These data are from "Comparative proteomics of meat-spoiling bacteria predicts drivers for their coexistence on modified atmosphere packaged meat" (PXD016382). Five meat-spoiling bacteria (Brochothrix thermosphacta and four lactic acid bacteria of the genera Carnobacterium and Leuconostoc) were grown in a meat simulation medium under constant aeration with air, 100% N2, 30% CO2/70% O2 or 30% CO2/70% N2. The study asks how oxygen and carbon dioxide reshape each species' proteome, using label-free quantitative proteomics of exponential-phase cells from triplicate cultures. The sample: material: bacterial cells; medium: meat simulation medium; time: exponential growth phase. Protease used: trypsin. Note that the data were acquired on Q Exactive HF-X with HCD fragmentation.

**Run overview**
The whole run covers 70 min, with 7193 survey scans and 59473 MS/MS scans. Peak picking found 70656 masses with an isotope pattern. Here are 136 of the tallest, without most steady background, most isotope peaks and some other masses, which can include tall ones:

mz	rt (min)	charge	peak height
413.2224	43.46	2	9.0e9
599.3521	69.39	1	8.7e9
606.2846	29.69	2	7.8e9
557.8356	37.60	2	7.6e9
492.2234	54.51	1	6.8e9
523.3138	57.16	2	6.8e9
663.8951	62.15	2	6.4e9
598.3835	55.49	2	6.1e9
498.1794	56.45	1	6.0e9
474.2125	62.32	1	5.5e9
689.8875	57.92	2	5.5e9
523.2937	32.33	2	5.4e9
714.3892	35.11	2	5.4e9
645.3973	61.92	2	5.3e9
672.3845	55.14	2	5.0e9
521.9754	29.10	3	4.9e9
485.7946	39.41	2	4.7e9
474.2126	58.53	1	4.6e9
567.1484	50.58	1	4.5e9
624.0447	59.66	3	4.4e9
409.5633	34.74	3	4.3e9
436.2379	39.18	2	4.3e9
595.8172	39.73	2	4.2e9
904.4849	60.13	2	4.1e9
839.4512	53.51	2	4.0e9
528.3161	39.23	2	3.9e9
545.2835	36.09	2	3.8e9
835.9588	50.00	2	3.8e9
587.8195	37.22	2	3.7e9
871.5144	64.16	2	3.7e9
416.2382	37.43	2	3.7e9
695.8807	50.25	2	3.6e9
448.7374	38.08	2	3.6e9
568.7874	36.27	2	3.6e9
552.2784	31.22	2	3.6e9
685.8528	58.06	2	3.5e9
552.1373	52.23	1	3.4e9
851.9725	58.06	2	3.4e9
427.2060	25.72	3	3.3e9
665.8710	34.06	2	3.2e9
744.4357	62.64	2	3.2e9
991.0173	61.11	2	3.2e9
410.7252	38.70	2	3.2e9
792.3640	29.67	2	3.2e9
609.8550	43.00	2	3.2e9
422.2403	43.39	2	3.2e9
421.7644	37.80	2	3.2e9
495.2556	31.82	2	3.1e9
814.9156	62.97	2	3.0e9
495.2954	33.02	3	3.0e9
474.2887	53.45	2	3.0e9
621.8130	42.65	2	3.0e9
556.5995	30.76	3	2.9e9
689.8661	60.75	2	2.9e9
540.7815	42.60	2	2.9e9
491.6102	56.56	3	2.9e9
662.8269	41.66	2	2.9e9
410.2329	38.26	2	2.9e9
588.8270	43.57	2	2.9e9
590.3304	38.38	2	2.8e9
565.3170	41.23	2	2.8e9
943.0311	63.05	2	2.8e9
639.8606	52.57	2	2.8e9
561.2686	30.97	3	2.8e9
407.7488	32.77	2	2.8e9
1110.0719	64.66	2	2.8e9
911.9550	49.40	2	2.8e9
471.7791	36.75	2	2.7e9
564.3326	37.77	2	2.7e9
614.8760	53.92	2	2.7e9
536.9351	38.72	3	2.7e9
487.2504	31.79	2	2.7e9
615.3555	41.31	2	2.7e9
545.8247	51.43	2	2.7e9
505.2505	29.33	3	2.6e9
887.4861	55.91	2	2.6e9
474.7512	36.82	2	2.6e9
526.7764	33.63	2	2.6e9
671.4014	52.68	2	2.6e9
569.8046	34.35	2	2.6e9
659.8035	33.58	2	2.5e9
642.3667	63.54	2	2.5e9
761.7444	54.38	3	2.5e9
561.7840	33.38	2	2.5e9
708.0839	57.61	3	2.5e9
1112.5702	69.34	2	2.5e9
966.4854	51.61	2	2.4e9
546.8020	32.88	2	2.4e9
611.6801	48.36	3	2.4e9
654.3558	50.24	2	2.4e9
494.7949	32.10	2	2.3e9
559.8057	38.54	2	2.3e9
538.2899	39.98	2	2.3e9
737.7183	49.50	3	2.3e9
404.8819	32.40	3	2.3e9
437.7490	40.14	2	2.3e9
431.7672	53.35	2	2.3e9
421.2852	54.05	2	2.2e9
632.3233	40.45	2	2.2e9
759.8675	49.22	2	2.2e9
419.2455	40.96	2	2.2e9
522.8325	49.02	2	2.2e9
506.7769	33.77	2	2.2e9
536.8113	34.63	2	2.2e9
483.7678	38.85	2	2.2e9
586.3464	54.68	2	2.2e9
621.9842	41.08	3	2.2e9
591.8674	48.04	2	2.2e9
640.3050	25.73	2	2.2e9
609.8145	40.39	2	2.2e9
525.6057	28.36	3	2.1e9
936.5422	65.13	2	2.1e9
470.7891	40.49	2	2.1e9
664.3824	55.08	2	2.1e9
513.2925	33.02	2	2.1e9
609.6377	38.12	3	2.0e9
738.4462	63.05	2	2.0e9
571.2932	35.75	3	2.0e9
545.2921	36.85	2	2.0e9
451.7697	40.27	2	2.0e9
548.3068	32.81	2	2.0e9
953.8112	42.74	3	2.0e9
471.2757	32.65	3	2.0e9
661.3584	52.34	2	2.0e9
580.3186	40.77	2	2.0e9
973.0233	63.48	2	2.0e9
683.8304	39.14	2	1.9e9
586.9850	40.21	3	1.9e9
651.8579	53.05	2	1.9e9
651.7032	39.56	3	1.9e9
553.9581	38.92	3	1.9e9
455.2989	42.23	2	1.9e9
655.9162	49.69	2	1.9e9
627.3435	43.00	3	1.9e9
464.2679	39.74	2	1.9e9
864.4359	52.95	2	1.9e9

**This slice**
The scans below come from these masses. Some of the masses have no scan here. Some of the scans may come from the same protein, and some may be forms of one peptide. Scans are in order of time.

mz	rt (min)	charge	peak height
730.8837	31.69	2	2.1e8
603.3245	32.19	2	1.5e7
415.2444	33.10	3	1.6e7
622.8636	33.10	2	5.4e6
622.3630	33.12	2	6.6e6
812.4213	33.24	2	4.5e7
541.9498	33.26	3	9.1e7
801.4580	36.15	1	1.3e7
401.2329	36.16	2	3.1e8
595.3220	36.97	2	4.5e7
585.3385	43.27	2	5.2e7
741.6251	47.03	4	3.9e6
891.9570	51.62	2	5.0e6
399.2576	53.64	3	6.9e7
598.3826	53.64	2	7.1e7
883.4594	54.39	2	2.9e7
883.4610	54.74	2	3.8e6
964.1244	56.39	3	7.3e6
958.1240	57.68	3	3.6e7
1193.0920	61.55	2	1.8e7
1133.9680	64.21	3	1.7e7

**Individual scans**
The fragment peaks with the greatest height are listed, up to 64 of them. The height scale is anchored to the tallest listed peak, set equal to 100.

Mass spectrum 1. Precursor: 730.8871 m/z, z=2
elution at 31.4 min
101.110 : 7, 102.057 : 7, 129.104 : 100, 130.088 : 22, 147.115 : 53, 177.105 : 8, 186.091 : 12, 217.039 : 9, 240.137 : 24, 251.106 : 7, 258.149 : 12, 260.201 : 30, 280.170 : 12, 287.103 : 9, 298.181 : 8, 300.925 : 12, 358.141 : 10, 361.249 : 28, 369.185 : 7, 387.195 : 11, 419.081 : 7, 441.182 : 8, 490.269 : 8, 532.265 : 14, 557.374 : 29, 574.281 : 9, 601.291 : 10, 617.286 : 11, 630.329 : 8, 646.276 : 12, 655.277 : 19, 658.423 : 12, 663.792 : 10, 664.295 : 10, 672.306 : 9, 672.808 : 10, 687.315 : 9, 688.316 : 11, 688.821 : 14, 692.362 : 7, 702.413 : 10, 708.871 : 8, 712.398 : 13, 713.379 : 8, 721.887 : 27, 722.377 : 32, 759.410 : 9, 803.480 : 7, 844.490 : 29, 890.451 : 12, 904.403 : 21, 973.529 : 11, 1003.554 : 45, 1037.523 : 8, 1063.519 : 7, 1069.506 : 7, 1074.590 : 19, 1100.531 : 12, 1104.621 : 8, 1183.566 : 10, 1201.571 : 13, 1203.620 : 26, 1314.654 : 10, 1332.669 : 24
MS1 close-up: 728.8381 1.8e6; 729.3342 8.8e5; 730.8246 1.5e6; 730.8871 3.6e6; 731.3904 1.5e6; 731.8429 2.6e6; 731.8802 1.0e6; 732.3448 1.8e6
Identified fragments: y1+ +K at 147.115, y2+ +I at 260.201, y3+ +T at 361.249, y5+ +PV at 557.374, y6+ +T at 658.423, y8+ +GE at 844.490, y9+ +E at 973.529, y10+ +T at 1074.590, y11+ +E at 1203.620, y12+ +E at 1332.669, b2+ +KE at 258.149, b3+ +E at 387.195, b5+ +TE at 617.286, b8+ +GET at 904.403, b10+ +PV at 1100.531, b11+ +T at 1201.571, b11++ at 601.291, b12+ +I at 1314.654, y1-H2O+ at 129.104, y1-NH3+ at 130.088, b2-H2O+ at 240.137, b3-H2O+ at 369.185, b11-H2O+ at 1183.566, a1+ at 101.110, parent-H2O++ at 721.887, parent-NH3++ at 722.377, TPV-H2O internal at 280.170, TPV internal at 298.181, E immonium at 102.057
Shortlist:
- KEETEGETPVTIK (99%)
From: DUF1934 domain-containing protein (CKN69_08875, A0A7Z8CYV4)

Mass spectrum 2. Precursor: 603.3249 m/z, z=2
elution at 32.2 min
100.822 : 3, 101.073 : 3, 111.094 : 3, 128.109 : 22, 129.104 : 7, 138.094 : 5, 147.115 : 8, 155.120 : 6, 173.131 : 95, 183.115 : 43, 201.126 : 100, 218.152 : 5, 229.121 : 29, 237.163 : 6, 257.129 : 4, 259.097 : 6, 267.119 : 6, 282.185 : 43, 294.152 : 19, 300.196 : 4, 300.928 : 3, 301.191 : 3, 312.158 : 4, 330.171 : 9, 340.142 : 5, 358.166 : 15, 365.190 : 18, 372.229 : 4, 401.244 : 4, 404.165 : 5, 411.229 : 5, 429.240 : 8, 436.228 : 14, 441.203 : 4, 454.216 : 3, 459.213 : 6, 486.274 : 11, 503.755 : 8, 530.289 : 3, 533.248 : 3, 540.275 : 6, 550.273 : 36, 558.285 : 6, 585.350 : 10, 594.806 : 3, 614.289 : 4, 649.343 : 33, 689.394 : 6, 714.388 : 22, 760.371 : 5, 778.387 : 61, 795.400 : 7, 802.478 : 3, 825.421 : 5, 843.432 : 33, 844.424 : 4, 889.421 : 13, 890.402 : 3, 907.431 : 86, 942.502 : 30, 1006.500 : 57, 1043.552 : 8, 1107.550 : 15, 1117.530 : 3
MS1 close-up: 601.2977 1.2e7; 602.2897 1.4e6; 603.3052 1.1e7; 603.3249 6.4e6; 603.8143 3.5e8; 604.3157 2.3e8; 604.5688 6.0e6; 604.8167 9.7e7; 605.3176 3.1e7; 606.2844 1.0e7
Identified fragments: y1+ +K at 147.115, y2+ +A at 218.152, y7+ at 689.394, y8+ +I at 802.478, b3+ +AGQ at 257.129, b4+ +M(ox) at 404.165, b9+ at 889.421, y1-H2O+ at 129.104, y2-NH3+ at 201.126, y3-NH3+ at 300.196, y10-H2O++ at 530.289, b9-CH4SO+ at 825.421, a2+ at 101.073, parent-NH3++ at 594.806
Shortlist:
- AGQM(ox)ITAEAVAK (99%)
From: NAD(P)-dependent oxidoreductase (CKN69_07345, A0A7Z8G4B1)
Probable second peptide in the scan: VTVEEVNAAM(ox)K [z=2] - y2+ at 294.152, y3+ at 365.190, b4+ at 429.240, y4+ at 436.228, y5+ at 550.273, b5+ at 558.285, y6+ at 649.343, y7+ at 778.387, y8+ at 907.431, y9+ at 1006.500, y10+ at 1107.550

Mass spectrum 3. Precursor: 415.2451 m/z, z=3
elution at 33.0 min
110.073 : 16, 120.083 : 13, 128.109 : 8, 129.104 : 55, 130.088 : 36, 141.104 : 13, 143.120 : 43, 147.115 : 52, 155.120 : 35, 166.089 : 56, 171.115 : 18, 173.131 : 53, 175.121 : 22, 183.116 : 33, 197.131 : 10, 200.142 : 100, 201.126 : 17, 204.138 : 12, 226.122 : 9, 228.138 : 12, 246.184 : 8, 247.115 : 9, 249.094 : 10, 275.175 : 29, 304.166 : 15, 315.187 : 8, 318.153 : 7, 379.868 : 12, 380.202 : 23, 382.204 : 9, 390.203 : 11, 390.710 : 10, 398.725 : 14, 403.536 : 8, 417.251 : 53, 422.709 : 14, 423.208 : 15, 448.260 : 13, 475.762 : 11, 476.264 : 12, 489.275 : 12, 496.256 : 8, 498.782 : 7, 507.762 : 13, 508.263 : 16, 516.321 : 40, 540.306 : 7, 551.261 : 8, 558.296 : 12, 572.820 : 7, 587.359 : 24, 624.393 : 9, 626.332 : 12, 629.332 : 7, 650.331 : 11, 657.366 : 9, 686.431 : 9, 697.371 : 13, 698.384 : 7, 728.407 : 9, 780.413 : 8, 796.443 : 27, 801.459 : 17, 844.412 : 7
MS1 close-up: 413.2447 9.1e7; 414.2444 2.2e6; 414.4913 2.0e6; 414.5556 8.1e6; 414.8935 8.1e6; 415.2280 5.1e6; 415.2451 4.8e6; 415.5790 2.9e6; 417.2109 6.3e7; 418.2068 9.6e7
Identified fragments: y1+ +R at 175.121, y2+ +E at 304.166, y3+ +L at 417.251, y4+ +V at 516.321, y5+ +A at 587.359, y6+ +V at 686.431, y7+ +D at 801.459, b2+ +VT at 201.126, b5+ +NKD at 558.296, b6+ +V at 657.366, b7+ +A at 728.407, b2-H2O+ at 183.116, a2+ at 173.131
Shortlist:
- VTNKDVAVLER (99%)
From: NAD(P)-dependent oxidoreductase (CKN69_07345, A0A7Z8G4B1)
Probable second peptide in the scan: NIGIM(ox)AHVDAGK [z=3] - y1+ at 147.115, y2+ at 204.138, b2+ at 228.138, y3+ at 275.175, y4+ at 390.203, y5+ at 489.275, y6+ at 626.332, y7+ at 697.371, y8+ at 844.412

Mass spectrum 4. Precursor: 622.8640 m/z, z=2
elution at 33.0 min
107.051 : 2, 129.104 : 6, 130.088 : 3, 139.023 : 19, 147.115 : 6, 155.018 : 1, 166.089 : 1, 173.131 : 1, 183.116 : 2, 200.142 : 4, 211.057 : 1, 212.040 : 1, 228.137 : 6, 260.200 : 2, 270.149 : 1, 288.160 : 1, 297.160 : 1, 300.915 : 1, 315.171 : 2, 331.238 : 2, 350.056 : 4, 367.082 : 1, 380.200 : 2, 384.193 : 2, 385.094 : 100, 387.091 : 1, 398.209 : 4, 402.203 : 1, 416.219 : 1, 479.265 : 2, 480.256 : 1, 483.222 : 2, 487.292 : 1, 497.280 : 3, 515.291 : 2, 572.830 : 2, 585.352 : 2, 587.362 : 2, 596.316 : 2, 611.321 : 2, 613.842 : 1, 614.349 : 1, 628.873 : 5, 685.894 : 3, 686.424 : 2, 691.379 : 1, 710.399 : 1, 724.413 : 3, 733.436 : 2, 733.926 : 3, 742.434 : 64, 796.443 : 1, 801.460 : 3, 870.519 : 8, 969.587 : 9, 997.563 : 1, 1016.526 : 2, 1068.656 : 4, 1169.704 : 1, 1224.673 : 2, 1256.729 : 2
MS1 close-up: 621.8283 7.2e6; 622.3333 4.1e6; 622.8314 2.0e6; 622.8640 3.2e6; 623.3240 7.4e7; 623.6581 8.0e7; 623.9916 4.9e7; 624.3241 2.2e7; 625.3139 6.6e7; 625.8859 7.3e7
Identified fragments: y5+ at 587.362, y6+ +V at 686.424, y7+ +D at 801.460, y10++ +TNK at 572.830, b3+ +VTN at 315.171, b2-H2O+ at 183.116, b3-H2O+ at 297.160, b7-H2O+ at 710.399, a2+ at 173.131
Shortlist:
- VTNKDVAVLER as its M+1 isotope (80%)
From: NAD(P)-dependent oxidoreductase (CKN69_07345, A0A7Z8G4B1), if the peptide is right

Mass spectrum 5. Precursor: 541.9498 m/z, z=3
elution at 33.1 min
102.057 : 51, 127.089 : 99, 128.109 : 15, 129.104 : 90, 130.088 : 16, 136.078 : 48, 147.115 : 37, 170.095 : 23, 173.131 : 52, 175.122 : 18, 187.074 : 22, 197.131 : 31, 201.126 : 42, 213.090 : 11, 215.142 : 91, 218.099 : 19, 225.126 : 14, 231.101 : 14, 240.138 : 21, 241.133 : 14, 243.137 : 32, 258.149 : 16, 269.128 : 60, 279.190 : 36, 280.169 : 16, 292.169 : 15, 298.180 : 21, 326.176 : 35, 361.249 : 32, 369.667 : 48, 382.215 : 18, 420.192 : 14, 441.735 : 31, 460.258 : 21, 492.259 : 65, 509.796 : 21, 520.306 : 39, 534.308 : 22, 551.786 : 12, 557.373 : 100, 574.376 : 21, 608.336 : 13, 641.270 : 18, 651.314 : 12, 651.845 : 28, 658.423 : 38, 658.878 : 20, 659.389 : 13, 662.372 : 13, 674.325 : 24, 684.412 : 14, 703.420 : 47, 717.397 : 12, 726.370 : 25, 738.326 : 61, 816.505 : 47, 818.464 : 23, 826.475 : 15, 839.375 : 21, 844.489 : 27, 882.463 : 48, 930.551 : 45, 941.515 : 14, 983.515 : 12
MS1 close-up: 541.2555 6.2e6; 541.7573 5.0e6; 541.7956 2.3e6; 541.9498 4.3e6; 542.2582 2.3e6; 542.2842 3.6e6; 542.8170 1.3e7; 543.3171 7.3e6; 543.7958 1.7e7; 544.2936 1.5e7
Against scan 1, this peptide measures about 163.07 Da heavier. Shared peaks include that scan's y1+, y3+, y5+, y6+ and y8+.
Identified fragments: y1+ +K at 147.115, y3+ +TI at 361.249, y5+ +PV at 557.373, y5++ at 279.190, y6+ +T at 658.423, y8+ +GE at 844.489, b2+ +YK at 292.169, b5+ +EET at 651.314, y1-H2O+ at 129.104, y1-NH3+ at 130.088, y8-H2O+ at 826.475, E immonium at 102.057, Y immonium at 136.078
Shortlist:
- YKEETEGETPVTIK (90%)
From: DUF1934 domain-containing protein (CKN69_08875, A0A7Z8CYV4)

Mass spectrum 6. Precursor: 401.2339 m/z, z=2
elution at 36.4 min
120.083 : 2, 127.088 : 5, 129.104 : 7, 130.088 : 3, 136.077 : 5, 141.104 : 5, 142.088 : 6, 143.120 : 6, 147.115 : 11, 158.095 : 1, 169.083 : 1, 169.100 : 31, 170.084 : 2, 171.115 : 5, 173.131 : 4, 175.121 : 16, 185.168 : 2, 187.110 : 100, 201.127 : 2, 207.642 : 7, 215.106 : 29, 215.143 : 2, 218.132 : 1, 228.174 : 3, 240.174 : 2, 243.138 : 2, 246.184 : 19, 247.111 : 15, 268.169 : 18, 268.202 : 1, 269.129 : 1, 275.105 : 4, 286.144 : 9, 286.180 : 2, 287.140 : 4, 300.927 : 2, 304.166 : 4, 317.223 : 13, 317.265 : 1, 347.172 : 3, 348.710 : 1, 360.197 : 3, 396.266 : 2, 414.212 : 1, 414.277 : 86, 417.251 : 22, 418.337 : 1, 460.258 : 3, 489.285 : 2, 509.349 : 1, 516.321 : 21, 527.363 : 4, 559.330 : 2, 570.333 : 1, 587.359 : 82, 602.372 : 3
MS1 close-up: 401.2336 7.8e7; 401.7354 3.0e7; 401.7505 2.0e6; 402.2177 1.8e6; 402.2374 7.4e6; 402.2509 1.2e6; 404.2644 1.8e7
Compared with scan 3, the neutral mass is about 442.26 Da lighter. Recurring here: scan 3's y1+, y2+, y3+, y4+ and y5+. Shifted by that mass: that scan's b6+ to 215.106 (b2+ here), b7+ to 286.144 (b3+ here).
Identified fragments: y1+ +R at 175.121, y2+ +E at 304.166, y3+ +L at 417.251, y4+ +V at 516.321, y5+ +A at 587.359, b2+ +DV at 215.106, b3+ +A at 286.144, y1-NH3+ at 158.095, y2-NH3+ at 287.140, y5-NH3+ at 570.333, a2+ at 187.110, VA-CO internal at 143.120, VA internal at 171.115, LE-CO internal at 215.143, LE internal at 243.138
Shortlist:
- DVAVLER (99%)
From: NAD(P)-dependent oxidoreductase (CKN69_07345, A0A7Z8G4B1)

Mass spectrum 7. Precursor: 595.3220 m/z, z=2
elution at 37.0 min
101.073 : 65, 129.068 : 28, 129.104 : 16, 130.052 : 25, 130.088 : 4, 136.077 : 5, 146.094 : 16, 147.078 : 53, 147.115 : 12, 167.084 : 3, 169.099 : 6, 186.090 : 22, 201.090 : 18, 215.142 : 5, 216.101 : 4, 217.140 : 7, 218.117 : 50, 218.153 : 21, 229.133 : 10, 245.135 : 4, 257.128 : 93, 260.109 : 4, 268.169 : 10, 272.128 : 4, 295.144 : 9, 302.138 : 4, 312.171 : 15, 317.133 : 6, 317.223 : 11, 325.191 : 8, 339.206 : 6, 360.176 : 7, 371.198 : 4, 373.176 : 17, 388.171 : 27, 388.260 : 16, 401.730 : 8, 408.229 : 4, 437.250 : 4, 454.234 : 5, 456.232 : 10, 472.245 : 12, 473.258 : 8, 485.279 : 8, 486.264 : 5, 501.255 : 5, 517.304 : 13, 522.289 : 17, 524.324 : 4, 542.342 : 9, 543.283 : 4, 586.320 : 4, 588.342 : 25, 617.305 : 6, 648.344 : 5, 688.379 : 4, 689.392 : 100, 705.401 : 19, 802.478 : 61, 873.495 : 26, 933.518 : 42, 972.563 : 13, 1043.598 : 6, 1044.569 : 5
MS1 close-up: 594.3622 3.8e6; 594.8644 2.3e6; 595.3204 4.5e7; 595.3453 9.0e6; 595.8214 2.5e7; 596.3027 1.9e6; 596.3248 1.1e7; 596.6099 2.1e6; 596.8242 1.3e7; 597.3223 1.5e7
Relative to scan 2, this peptide measures about 16.01 Da lighter. Shared peaks include that scan's b3+, y1+, y2+, y7+ and y8+.
Identified fragments: y1+ +K at 147.115, y2+ +A at 218.153, y3+ +V at 317.223, y4+ +A at 388.260, y5+ +E at 517.304, y6+ +A at 588.342, y7+ +T at 689.392, y8+ +I at 802.478, y9+ +M at 933.518, b2+ +AG at 129.068, b3+ +Q at 257.128, b4+ +M at 388.171, b5+ +I at 501.255, y1-H2O+ at 129.104, y1-NH3+ at 130.088, y10-H2O++ at 522.289, a2+ at 101.073, a3+ at 229.133, a4+ at 360.176, a5+ at 473.258, parent-H2O++ at 586.320, GQ internal at 186.090, AE internal at 201.090, IT internal at 215.142, MI-CO internal at 217.140, MI internal at 245.135, QM internal at 260.109, AEA internal at 272.128, TAE internal at 302.138, GQM internal at 317.133, AEAV internal at 371.198, TAEA internal at 373.176
Shortlist:
- AGQMITAEAVAK (99%)
From: NAD(P)-dependent oxidoreductase (CKN69_07345, A0A7Z8G4B1)
Probable second peptide in the scan: KQVSVYPAVAQ [z=2] - y1+ at 147.078, y2+ at 218.117, y5+ at 485.279, y6+ at 648.344, b6+ at 705.401, b8+ at 873.495, b9+ at 972.563, b10+ at 1043.598

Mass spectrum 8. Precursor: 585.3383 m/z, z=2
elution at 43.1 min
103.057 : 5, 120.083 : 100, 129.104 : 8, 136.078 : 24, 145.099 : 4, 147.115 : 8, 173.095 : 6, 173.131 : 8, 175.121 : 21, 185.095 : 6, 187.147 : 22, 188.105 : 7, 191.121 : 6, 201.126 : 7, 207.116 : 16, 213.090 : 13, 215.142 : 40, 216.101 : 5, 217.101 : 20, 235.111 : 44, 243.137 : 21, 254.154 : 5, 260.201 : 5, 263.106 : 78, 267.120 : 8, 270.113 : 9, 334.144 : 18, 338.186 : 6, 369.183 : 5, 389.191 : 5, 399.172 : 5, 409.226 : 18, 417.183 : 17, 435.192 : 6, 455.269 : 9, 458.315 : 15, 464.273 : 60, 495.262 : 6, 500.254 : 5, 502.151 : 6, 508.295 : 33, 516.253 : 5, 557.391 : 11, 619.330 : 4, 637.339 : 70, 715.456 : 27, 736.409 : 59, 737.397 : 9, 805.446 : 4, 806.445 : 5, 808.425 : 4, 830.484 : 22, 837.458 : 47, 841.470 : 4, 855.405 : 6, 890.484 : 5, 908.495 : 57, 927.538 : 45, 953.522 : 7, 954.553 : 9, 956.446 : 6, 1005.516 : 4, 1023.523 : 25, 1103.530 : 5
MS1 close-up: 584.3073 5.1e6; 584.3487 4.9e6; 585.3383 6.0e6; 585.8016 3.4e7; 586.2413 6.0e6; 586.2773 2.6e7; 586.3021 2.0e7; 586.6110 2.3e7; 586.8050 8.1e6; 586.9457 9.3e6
Identified fragments: y1+ +R at 175.121, y4+ +GLI at 458.315, y7+ +GTV at 715.456, y8+ +D at 830.484, y9+ +P at 927.538, y9++ at 464.273, b2+ +IE at 243.137, y9-H2O++ at 455.269, a2+ at 215.142, PDG internal at 270.113
Shortlist:
- IEPDGTVGLIR (99%)
From: DUF1934 domain-containing protein (CKN69_08875, A0A7Z8CYV4)
Probable second peptide in the scan: FDATVEVAYR [z=2] - b2+ at 263.106, b3+ at 334.144, y2+ at 338.186, y3+ at 409.226, b4+ at 435.192, y4+ at 508.295, y5+ at 637.339, y6+ at 736.409, y7+ at 837.458, y8+ at 908.495, y9+ at 1023.523

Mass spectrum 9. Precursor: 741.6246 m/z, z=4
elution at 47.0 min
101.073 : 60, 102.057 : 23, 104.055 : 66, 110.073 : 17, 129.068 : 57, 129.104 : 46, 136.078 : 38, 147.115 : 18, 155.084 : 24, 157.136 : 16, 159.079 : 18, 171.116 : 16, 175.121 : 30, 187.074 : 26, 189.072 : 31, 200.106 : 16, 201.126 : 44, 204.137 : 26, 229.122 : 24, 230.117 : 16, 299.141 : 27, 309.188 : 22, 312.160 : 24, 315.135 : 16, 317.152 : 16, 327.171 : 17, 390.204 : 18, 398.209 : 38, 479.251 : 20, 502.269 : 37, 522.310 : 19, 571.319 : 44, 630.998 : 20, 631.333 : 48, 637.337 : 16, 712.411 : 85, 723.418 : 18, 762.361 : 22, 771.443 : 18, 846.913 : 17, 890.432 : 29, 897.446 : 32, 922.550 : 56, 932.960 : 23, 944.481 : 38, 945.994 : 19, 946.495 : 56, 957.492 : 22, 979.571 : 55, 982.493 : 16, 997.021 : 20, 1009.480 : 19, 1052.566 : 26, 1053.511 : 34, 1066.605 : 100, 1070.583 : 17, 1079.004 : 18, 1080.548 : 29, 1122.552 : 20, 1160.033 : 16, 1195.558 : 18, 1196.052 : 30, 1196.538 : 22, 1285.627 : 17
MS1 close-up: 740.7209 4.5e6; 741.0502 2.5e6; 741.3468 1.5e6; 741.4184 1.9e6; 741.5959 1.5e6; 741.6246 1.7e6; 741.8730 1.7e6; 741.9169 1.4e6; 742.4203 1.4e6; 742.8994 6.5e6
Identified fragments: no ion series assigned
Shortlist: no peptide assigned

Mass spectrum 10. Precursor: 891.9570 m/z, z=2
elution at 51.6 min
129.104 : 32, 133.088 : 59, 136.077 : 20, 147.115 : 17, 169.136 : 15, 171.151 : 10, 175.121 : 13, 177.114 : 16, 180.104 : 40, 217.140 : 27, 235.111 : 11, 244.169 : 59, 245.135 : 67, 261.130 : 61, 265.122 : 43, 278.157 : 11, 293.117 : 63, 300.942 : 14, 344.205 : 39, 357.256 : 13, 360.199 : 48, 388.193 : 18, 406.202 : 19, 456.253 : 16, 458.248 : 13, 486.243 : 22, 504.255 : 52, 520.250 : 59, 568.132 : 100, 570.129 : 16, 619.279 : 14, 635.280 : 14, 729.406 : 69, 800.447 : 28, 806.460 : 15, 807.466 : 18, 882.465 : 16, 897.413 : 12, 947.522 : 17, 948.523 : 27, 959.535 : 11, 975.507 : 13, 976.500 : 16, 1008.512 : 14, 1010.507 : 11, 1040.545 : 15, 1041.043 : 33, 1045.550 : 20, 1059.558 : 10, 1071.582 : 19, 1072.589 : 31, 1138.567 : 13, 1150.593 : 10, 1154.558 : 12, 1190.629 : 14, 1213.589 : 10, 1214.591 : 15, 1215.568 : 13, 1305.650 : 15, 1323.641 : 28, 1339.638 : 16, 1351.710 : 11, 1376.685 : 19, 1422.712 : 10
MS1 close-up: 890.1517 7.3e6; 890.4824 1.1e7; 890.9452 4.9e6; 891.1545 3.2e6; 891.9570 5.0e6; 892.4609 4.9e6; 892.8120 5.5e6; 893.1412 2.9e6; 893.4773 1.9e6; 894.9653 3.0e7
Identified fragments: y1+ +K at 147.115, y2+ +M at 278.157, y4+ +PE at 504.255, y5+ +D at 619.279, y10+ at 1138.567, y13+ +GGA at 1323.641, y14+ +V at 1422.712, b2+ +LM(ox) at 261.130, b3+ +V at 360.199, y1-H2O+ at 129.104, y4-H2O+ at 486.243, y8-H2O+ at 976.500, Y immonium at 136.077
Shortlist:
- LM(ox)VVGGAGSLYVDPEMK as its M+1 isotope (40%)
- LMVVGGAGSLYVDPEM(ox)K as its M+1 isotope (40%)
- LMVVGGAGSLYVDP(ox)EMK as its M+1 isotope (20%)
From: NAD(P)-dependent oxidoreductase (CKN69_07345, A0A7Z8G4B1)

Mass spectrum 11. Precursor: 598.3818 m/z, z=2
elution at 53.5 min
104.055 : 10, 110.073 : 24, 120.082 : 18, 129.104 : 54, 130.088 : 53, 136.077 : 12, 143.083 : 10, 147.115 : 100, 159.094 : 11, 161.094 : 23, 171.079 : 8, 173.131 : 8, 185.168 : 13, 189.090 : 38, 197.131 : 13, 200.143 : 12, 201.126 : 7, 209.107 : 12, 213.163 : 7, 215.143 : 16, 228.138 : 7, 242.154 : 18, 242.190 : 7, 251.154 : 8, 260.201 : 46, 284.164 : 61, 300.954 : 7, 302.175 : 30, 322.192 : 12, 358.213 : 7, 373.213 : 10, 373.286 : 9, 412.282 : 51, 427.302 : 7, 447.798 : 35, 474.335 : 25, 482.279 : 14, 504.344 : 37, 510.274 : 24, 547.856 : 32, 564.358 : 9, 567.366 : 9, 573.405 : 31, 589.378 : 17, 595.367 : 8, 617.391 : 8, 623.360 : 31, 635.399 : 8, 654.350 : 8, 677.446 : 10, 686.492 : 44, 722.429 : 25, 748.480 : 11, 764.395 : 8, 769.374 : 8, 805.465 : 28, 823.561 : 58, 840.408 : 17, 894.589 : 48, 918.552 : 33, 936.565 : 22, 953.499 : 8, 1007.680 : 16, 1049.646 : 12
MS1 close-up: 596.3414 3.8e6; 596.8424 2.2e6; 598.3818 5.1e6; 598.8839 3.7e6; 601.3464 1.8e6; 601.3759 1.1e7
Identified fragments: y1+ +K at 147.115, y2+ +L at 260.201, y3+ +L at 373.286, y4+ +T at 474.335, y5+ +V at 573.405, y6+ +L at 686.492, y7++ +H at 412.282, y8+ +A at 894.589, y8++ at 447.798, y9+ +L at 1007.680, y9++ at 504.344, y10++ +S at 547.856, b2+ +TS at 189.090, b3+ +L at 302.175, b4+ +A at 373.213, b5+ +H at 510.274, b6+ +L at 623.360, b7+ +V at 722.429, b9+ +TL at 936.565, b10+ +L at 1049.646, y1-H2O+ at 129.104, y1-NH3+ at 130.088, y2-H2O+ at 242.190, b2-H2O+ at 171.079, b3-H2O+ at 284.164, b8-H2O+ at 805.465, b9-H2O+ at 918.552, a2+ at 161.094, a5+ at 482.279, a6+ at 595.367, parent-H2O++ at 589.378, SL-CO internal at 173.131, LV-CO internal at 185.168, TL-H2O internal at 197.131, SL internal at 201.126, AH internal at 209.107, LV internal at 213.163, TL internal at 215.143, HL internal at 251.154, LAH internal at 322.192, H immonium at 110.073
Shortlist:
- TSLAHLVTLLK (99%)
From: NAD(P)-dependent oxidoreductase (CKN69_07345, A0A7Z8G4B1)
Probable second peptide in the scan: AAVIADAFFNR [z=2] - b2+ at 143.083, b3+ at 242.154, y5+ at 654.350, y6+ at 769.374, y7+ at 840.408, y8+ at 953.499

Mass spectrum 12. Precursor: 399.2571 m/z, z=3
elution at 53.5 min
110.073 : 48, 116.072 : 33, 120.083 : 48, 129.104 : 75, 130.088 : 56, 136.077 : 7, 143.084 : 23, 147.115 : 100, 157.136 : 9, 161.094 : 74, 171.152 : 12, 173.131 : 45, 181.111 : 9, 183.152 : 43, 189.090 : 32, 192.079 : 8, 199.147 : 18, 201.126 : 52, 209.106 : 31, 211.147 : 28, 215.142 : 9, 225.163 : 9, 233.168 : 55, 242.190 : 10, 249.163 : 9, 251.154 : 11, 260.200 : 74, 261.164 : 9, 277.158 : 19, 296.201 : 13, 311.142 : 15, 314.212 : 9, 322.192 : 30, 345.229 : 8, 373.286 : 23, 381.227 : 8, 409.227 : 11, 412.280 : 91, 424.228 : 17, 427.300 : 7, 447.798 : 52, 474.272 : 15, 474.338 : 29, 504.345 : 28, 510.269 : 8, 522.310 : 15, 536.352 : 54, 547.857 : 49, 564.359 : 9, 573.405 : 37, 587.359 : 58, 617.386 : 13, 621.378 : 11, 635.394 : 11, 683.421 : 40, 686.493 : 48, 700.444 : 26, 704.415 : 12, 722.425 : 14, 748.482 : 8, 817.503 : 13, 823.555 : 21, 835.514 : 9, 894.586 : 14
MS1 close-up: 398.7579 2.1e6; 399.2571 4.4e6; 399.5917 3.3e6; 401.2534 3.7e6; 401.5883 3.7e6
The same neutral mass as scan 11, at another charge and at about the same time. Recurring here: that scan's y4+, y5+, y6+, y7++, y8+, y8++, y9++ and y10++.
Identified fragments: y1+ +K at 147.115, y2+ +L at 260.200, y3+ +L at 373.286, y4+ +T at 474.338, y5+ +V at 573.405, y6+ +L at 686.493, y7+ +H at 823.555, y7++ at 412.280, y8+ +A at 894.586, y8++ at 447.798, y9++ +L at 504.345, y10++ +S at 547.857, b2+ +TS at 189.090, b5+ +LAH at 510.269, b7+ +LV at 722.425, y1-H2O+ at 129.104, y1-NH3+ at 130.088, y2-H2O+ at 242.190, b7-H2O+ at 704.415, a2+ at 161.094, SL-CO internal at 173.131, AH-CO internal at 181.111, SL internal at 201.126, AH internal at 209.106, TL internal at 215.142, HL internal at 251.154, LVT-H2O internal at 296.201, LVT internal at 314.212, LAH internal at 322.192, SLAH internal at 409.227, LVTL internal at 427.300, H immonium at 110.073
Shortlist:
- TSLAHLVTLLK (99%)
From: NAD(P)-dependent oxidoreductase (CKN69_07345, A0A7Z8G4B1)

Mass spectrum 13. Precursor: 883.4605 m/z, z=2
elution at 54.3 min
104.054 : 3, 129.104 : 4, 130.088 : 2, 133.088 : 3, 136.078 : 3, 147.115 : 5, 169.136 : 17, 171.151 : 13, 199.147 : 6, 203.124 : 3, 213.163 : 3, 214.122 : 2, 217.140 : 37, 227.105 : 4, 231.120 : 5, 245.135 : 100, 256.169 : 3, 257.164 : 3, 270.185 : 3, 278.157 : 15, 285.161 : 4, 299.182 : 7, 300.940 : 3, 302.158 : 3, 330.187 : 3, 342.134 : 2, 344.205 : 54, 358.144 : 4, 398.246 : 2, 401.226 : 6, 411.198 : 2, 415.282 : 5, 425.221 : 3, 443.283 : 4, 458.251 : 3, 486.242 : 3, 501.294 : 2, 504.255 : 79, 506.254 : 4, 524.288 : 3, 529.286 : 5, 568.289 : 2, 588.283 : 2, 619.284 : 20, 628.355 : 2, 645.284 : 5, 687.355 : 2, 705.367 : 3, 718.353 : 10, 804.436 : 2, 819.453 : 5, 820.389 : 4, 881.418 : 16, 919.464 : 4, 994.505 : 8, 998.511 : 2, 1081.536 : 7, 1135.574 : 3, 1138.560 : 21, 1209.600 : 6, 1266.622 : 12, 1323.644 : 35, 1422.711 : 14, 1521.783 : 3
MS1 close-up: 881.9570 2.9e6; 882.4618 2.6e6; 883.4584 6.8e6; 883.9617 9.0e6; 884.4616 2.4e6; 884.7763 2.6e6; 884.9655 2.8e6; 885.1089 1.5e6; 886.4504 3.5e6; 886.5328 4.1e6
Identified fragments: y1+ +K at 147.115, y2+ +M at 278.157, y4+ +PE at 504.255, y5+ +D at 619.284, y6+ +V at 718.353, y7+ +Y at 881.418, y8+ +L at 994.505, y9+ +S at 1081.536, y10+ +G at 1138.560, y11+ +A at 1209.600, y12+ +G at 1266.622, y13+ +G at 1323.644, y14+ +V at 1422.711, y15+ +V at 1521.783, b2+ +LM at 245.135, b3+ +V at 344.205, b7+ at 628.355, y1-H2O+ at 129.104, y1-NH3+ at 130.088, y4-H2O+ at 486.242, a2+ at 217.140, VV-CO internal at 171.151, VV internal at 199.147, MV-CO internal at 203.124, VGG internal at 214.122, PE internal at 227.105, MV internal at 231.120, VVG internal at 256.169, VGGA internal at 285.161, MVV internal at 330.187, DPE internal at 342.134, M immonium at 104.054, Y immonium at 136.078
Shortlist:
- LMVVGGAGSLYVDPEMK (99%)
From: NAD(P)-dependent oxidoreductase (CKN69_07345, A0A7Z8G4B1)

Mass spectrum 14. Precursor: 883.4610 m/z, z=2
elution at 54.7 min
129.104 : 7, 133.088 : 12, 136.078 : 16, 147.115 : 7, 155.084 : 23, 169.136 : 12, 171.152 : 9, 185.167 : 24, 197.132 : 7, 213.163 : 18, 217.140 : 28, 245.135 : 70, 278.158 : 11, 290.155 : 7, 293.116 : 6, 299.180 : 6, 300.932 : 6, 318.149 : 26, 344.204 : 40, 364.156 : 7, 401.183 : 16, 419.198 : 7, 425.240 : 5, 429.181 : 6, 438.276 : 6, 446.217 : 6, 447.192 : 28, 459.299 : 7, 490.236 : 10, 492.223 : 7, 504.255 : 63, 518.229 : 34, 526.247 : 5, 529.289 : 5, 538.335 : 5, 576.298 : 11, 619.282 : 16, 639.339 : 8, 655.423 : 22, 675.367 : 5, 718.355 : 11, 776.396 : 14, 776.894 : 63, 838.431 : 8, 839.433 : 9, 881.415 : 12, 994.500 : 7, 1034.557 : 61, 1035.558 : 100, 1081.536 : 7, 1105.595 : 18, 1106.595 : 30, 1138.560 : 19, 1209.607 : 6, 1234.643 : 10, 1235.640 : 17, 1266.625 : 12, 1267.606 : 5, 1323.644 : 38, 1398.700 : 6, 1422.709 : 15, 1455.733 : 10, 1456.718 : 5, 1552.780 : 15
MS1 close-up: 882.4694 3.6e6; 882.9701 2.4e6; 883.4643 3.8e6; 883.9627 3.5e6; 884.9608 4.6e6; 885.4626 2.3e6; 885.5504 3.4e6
The same precursor as scan 13 and at about the same time. Shared peaks include scan 13's y7+, y8+, y9+, y10+, y11+, y12+, y13+ and y14+.
Identified fragments: y1+ +K at 147.115, y2+ +M at 278.158, y4+ +PE at 504.255, y5+ +D at 619.282, y6+ +V at 718.355, y7+ +Y at 881.415, y8+ +L at 994.500, y9+ +S at 1081.536, y10+ +G at 1138.560, y11+ +A at 1209.607, y12+ +G at 1266.625, y13+ +G at 1323.644, y14+ +V at 1422.709, b2+ +LM at 245.135, b3+ +V at 344.204, y1-H2O+ at 129.104, a2+ at 217.140, Y immonium at 136.078
Shortlist:
- LMVVGGAGSLYVDPEMK (99%)
From: NAD(P)-dependent oxidoreductase (CKN69_07345, A0A7Z8G4B1)

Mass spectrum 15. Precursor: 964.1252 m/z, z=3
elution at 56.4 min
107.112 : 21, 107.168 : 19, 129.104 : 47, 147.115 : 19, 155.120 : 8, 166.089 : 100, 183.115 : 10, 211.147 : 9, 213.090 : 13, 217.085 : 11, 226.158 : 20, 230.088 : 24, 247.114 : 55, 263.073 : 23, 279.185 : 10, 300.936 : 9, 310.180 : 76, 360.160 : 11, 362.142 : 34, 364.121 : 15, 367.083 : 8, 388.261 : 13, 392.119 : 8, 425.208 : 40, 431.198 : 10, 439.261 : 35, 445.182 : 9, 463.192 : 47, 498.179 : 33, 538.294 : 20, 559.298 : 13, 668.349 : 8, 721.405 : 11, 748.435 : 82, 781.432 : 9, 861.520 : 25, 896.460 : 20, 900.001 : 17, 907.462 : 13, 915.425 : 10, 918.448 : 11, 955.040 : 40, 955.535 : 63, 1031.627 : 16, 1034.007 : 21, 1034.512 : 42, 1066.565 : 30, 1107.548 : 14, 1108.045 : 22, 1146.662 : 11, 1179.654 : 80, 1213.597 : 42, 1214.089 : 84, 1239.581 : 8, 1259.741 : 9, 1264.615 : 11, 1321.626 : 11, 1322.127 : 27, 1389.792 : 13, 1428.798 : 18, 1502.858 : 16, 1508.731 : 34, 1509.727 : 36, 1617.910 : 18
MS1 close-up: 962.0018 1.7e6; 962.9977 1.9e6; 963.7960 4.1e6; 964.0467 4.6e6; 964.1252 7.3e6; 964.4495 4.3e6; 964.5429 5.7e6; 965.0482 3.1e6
Identified fragments: y1+ +K at 147.115, y3+ +QL at 388.261, y6+ +AFD at 721.405, y8+ +GE at 907.462, y11+ +SNM at 1239.581, y14+ +PTA at 1508.731, y19++ at 1034.007, y20++ +F at 1107.548, y22++ +PD at 1213.597, y24++ +DT at 1321.626, b2+ +VM(ox) at 247.114, b3+ +D at 362.142, b4+ +T at 463.192, y1-H2O+ at 129.104, b2-CH4SO+ at 183.115, b4-H2O+ at 445.182, y19++ M+1 at 1034.512, y20++ M+1 at 1108.045, y22++ M+1 at 1214.089, y24++ M+1 at 1322.127, y14+ M+1 at 1509.727
Shortlist:
- VM(ox)DTPDFPDAFKPTASNMGEAFDQLK as its M+2 isotope (90%)
From: NAD(P)-dependent oxidoreductase (CKN69_07345, A0A7Z8G4B1)

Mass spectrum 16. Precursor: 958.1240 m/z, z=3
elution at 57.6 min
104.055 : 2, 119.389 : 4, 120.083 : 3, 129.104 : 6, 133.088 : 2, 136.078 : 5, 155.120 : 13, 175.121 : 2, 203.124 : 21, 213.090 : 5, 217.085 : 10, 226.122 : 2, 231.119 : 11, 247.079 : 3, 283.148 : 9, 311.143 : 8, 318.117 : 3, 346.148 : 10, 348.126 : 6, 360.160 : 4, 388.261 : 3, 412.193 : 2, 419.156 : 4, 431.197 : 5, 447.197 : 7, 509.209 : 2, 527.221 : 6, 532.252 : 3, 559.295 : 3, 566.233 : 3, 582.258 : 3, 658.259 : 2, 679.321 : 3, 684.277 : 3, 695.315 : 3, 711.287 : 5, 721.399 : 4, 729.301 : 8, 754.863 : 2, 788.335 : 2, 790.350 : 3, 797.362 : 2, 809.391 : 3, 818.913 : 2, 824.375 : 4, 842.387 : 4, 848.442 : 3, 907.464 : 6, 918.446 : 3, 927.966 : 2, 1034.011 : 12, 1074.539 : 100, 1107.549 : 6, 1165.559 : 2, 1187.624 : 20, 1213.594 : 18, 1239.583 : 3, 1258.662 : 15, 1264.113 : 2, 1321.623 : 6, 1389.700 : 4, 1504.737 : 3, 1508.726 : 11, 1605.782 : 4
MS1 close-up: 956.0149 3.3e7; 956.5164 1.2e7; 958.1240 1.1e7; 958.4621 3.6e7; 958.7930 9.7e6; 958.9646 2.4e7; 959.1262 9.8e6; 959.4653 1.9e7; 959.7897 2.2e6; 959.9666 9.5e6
Identified fragments: y3+ +QLK at 388.261, y6+ +AFD at 721.399, y8+ +GE at 907.464, y11+ +SNM at 1239.583, y14+ +PTA at 1508.726, y14++ at 754.863, y15++ +K at 818.913, y17++ +AF at 927.966, y19++ +PD at 1034.011, y20++ +F at 1107.549, y22++ +PD at 1213.594, y23++ +T at 1264.113, y24++ +D at 1321.623, b2+ +VM at 231.119, b3+ +D at 346.148, b4+ +T at 447.197, y1-H2O+ at 129.104, b7-H2O+ at 788.335, a2+ at 203.124, MGE internal at 318.117, MDT internal at 348.126, PDF internal at 360.160, FPDA internal at 431.197, PDAFK internal at 559.295, M immonium at 104.055, F immonium at 120.083
Shortlist:
- VMDTPDFPDAFKPTASNMGEAFDQLK (90%)
From: NAD(P)-dependent oxidoreductase (CKN69_07345, A0A7Z8G4B1)
Probable second peptide in the scan: YFTDMALPENSVEMLR [z=2] - y1+ at 175.121, b2+ at 311.143, b3+ at 412.193, b4+ at 527.221, b5+ at 658.259, b6+ at 729.301, b7+ at 842.387, y7+ at 848.442, y9+ at 1074.539, y10+ at 1187.624, y11+ at 1258.662, y12+ at 1389.700, y13+ at 1504.737, y14+ at 1605.782

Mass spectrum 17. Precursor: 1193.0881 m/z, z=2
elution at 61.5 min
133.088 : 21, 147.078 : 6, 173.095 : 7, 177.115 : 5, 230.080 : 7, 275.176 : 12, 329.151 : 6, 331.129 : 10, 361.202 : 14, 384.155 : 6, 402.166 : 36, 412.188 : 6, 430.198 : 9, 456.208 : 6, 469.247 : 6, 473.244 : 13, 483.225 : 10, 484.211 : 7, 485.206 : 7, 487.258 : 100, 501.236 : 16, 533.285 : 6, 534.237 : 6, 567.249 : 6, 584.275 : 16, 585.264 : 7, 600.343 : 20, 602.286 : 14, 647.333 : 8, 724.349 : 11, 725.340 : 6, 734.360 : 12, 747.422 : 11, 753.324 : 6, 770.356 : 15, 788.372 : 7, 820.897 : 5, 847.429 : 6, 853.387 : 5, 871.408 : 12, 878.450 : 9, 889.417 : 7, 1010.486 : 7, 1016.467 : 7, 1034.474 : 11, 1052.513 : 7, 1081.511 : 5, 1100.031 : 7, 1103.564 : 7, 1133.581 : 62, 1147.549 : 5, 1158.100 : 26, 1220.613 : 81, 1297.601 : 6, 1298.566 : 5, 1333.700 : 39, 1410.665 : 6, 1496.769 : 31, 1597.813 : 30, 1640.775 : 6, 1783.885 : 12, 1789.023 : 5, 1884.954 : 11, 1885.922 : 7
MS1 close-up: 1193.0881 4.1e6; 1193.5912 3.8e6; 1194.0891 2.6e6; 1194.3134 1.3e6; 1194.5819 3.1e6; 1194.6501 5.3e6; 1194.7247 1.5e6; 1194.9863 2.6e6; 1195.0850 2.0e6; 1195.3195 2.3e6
Identified fragments: y3+ +GAK at 275.176, y5+ +PD at 487.258, y6+ +L at 600.343, y8+ +MF at 878.450, y11+ +PSA at 1133.581, y12+ +S at 1220.613, y13+ +I at 1333.700, y14+ +Y at 1496.769, y15+ +T at 1597.813, y16+ +W at 1783.885, y17+ +T at 1884.954, b2+ +AT at 173.095, b4+ +ND at 402.166, b5+ +V at 501.236, b6+ +T at 602.286, b7+ +W at 788.372, b8+ +T at 889.417, y5-H2O+ at 469.247, b4-H2O+ at 384.155, b5-H2O+ at 483.225, b5-NH3+ at 484.211, b6-H2O+ at 584.275, b6-NH3+ at 585.264, b7-H2O+ at 770.356, b8-H2O+ at 871.408, b9-H2O+ at 1034.474, b10-H2O+ at 1147.549, a5+ at 473.244, ND internal at 230.080, NDV internal at 329.151, TND internal at 331.129, TNDV internal at 430.198, PSAMFL internal at 647.333
Shortlist:
- ATNDVTWTYISPSAMFLPDGAK (99%)
From: NAD(P)-dependent oxidoreductase (CKN69_07345, A0A7Z8G4B1)

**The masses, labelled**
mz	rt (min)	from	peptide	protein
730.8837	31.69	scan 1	KEETEGETPVTIK	DUF1934 domain-containing protein (A0A7Z8CYV4)
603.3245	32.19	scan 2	AGQM(ox)ITAEAVAK	NAD(P)-dependent oxidoreductase (A0A7Z8G4B1)
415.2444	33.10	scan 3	VTNKDVAVLER	NAD(P)-dependent oxidoreductase (A0A7Z8G4B1)
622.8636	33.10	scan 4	VTNKDVAVLER as its M+1 isotope (uncertain)	NAD(P)-dependent oxidoreductase (A0A7Z8G4B1), if the peptide is right
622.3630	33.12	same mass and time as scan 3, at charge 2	VTNKDVAVLER	NAD(P)-dependent oxidoreductase (A0A7Z8G4B1)
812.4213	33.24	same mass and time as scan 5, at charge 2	YKEETEGETPVTIK	DUF1934 domain-containing protein (A0A7Z8CYV4)
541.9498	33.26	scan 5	YKEETEGETPVTIK	DUF1934 domain-containing protein (A0A7Z8CYV4)
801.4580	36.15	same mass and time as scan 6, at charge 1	DVAVLER	NAD(P)-dependent oxidoreductase (A0A7Z8G4B1)
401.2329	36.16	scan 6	DVAVLER	NAD(P)-dependent oxidoreductase (A0A7Z8G4B1)
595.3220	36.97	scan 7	AGQMITAEAVAK	NAD(P)-dependent oxidoreductase (A0A7Z8G4B1)
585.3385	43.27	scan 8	IEPDGTVGLIR	DUF1934 domain-containing protein (A0A7Z8CYV4)
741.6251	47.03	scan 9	unknown	-
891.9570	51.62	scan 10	LM(ox)VVGGAGSLYVDPEMK as its M+1 isotope (site uncertain)	NAD(P)-dependent oxidoreductase (A0A7Z8G4B1)
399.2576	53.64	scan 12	TSLAHLVTLLK	NAD(P)-dependent oxidoreductase (A0A7Z8G4B1)
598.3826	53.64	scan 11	TSLAHLVTLLK	NAD(P)-dependent oxidoreductase (A0A7Z8G4B1)
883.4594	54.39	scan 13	LMVVGGAGSLYVDPEMK	NAD(P)-dependent oxidoreductase (A0A7Z8G4B1)
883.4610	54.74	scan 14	LMVVGGAGSLYVDPEMK	NAD(P)-dependent oxidoreductase (A0A7Z8G4B1)
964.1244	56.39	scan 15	VM(ox)DTPDFPDAFKPTASNMGEAFDQLK as its M+2 isotope	NAD(P)-dependent oxidoreductase (A0A7Z8G4B1)
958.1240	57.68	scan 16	VMDTPDFPDAFKPTASNMGEAFDQLK	NAD(P)-dependent oxidoreductase (A0A7Z8G4B1)
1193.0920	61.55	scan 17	ATNDVTWTYISPSAMFLPDGAK	NAD(P)-dependent oxidoreductase (A0A7Z8G4B1)
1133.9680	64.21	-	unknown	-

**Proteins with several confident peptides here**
- Scans 1, 5 and 8: 3 peptides of DUF1934 domain-containing protein (CKN69_08875, A0A7Z8CYV4). These scans cover residues 45-69 of its 142 residues.
- Scans 2, 3, 6, 7, 10, 11, 12, 13, 14, 15, 16 and 17: 7 peptides of NAD(P)-dependent oxidoreductase (CKN69_07345, A0A7Z8G4B1). These scans cover residues 12-23, 37-47, 79-89, 96-112 and 115-162 of its 211 residues. Scan 4 may belong here too.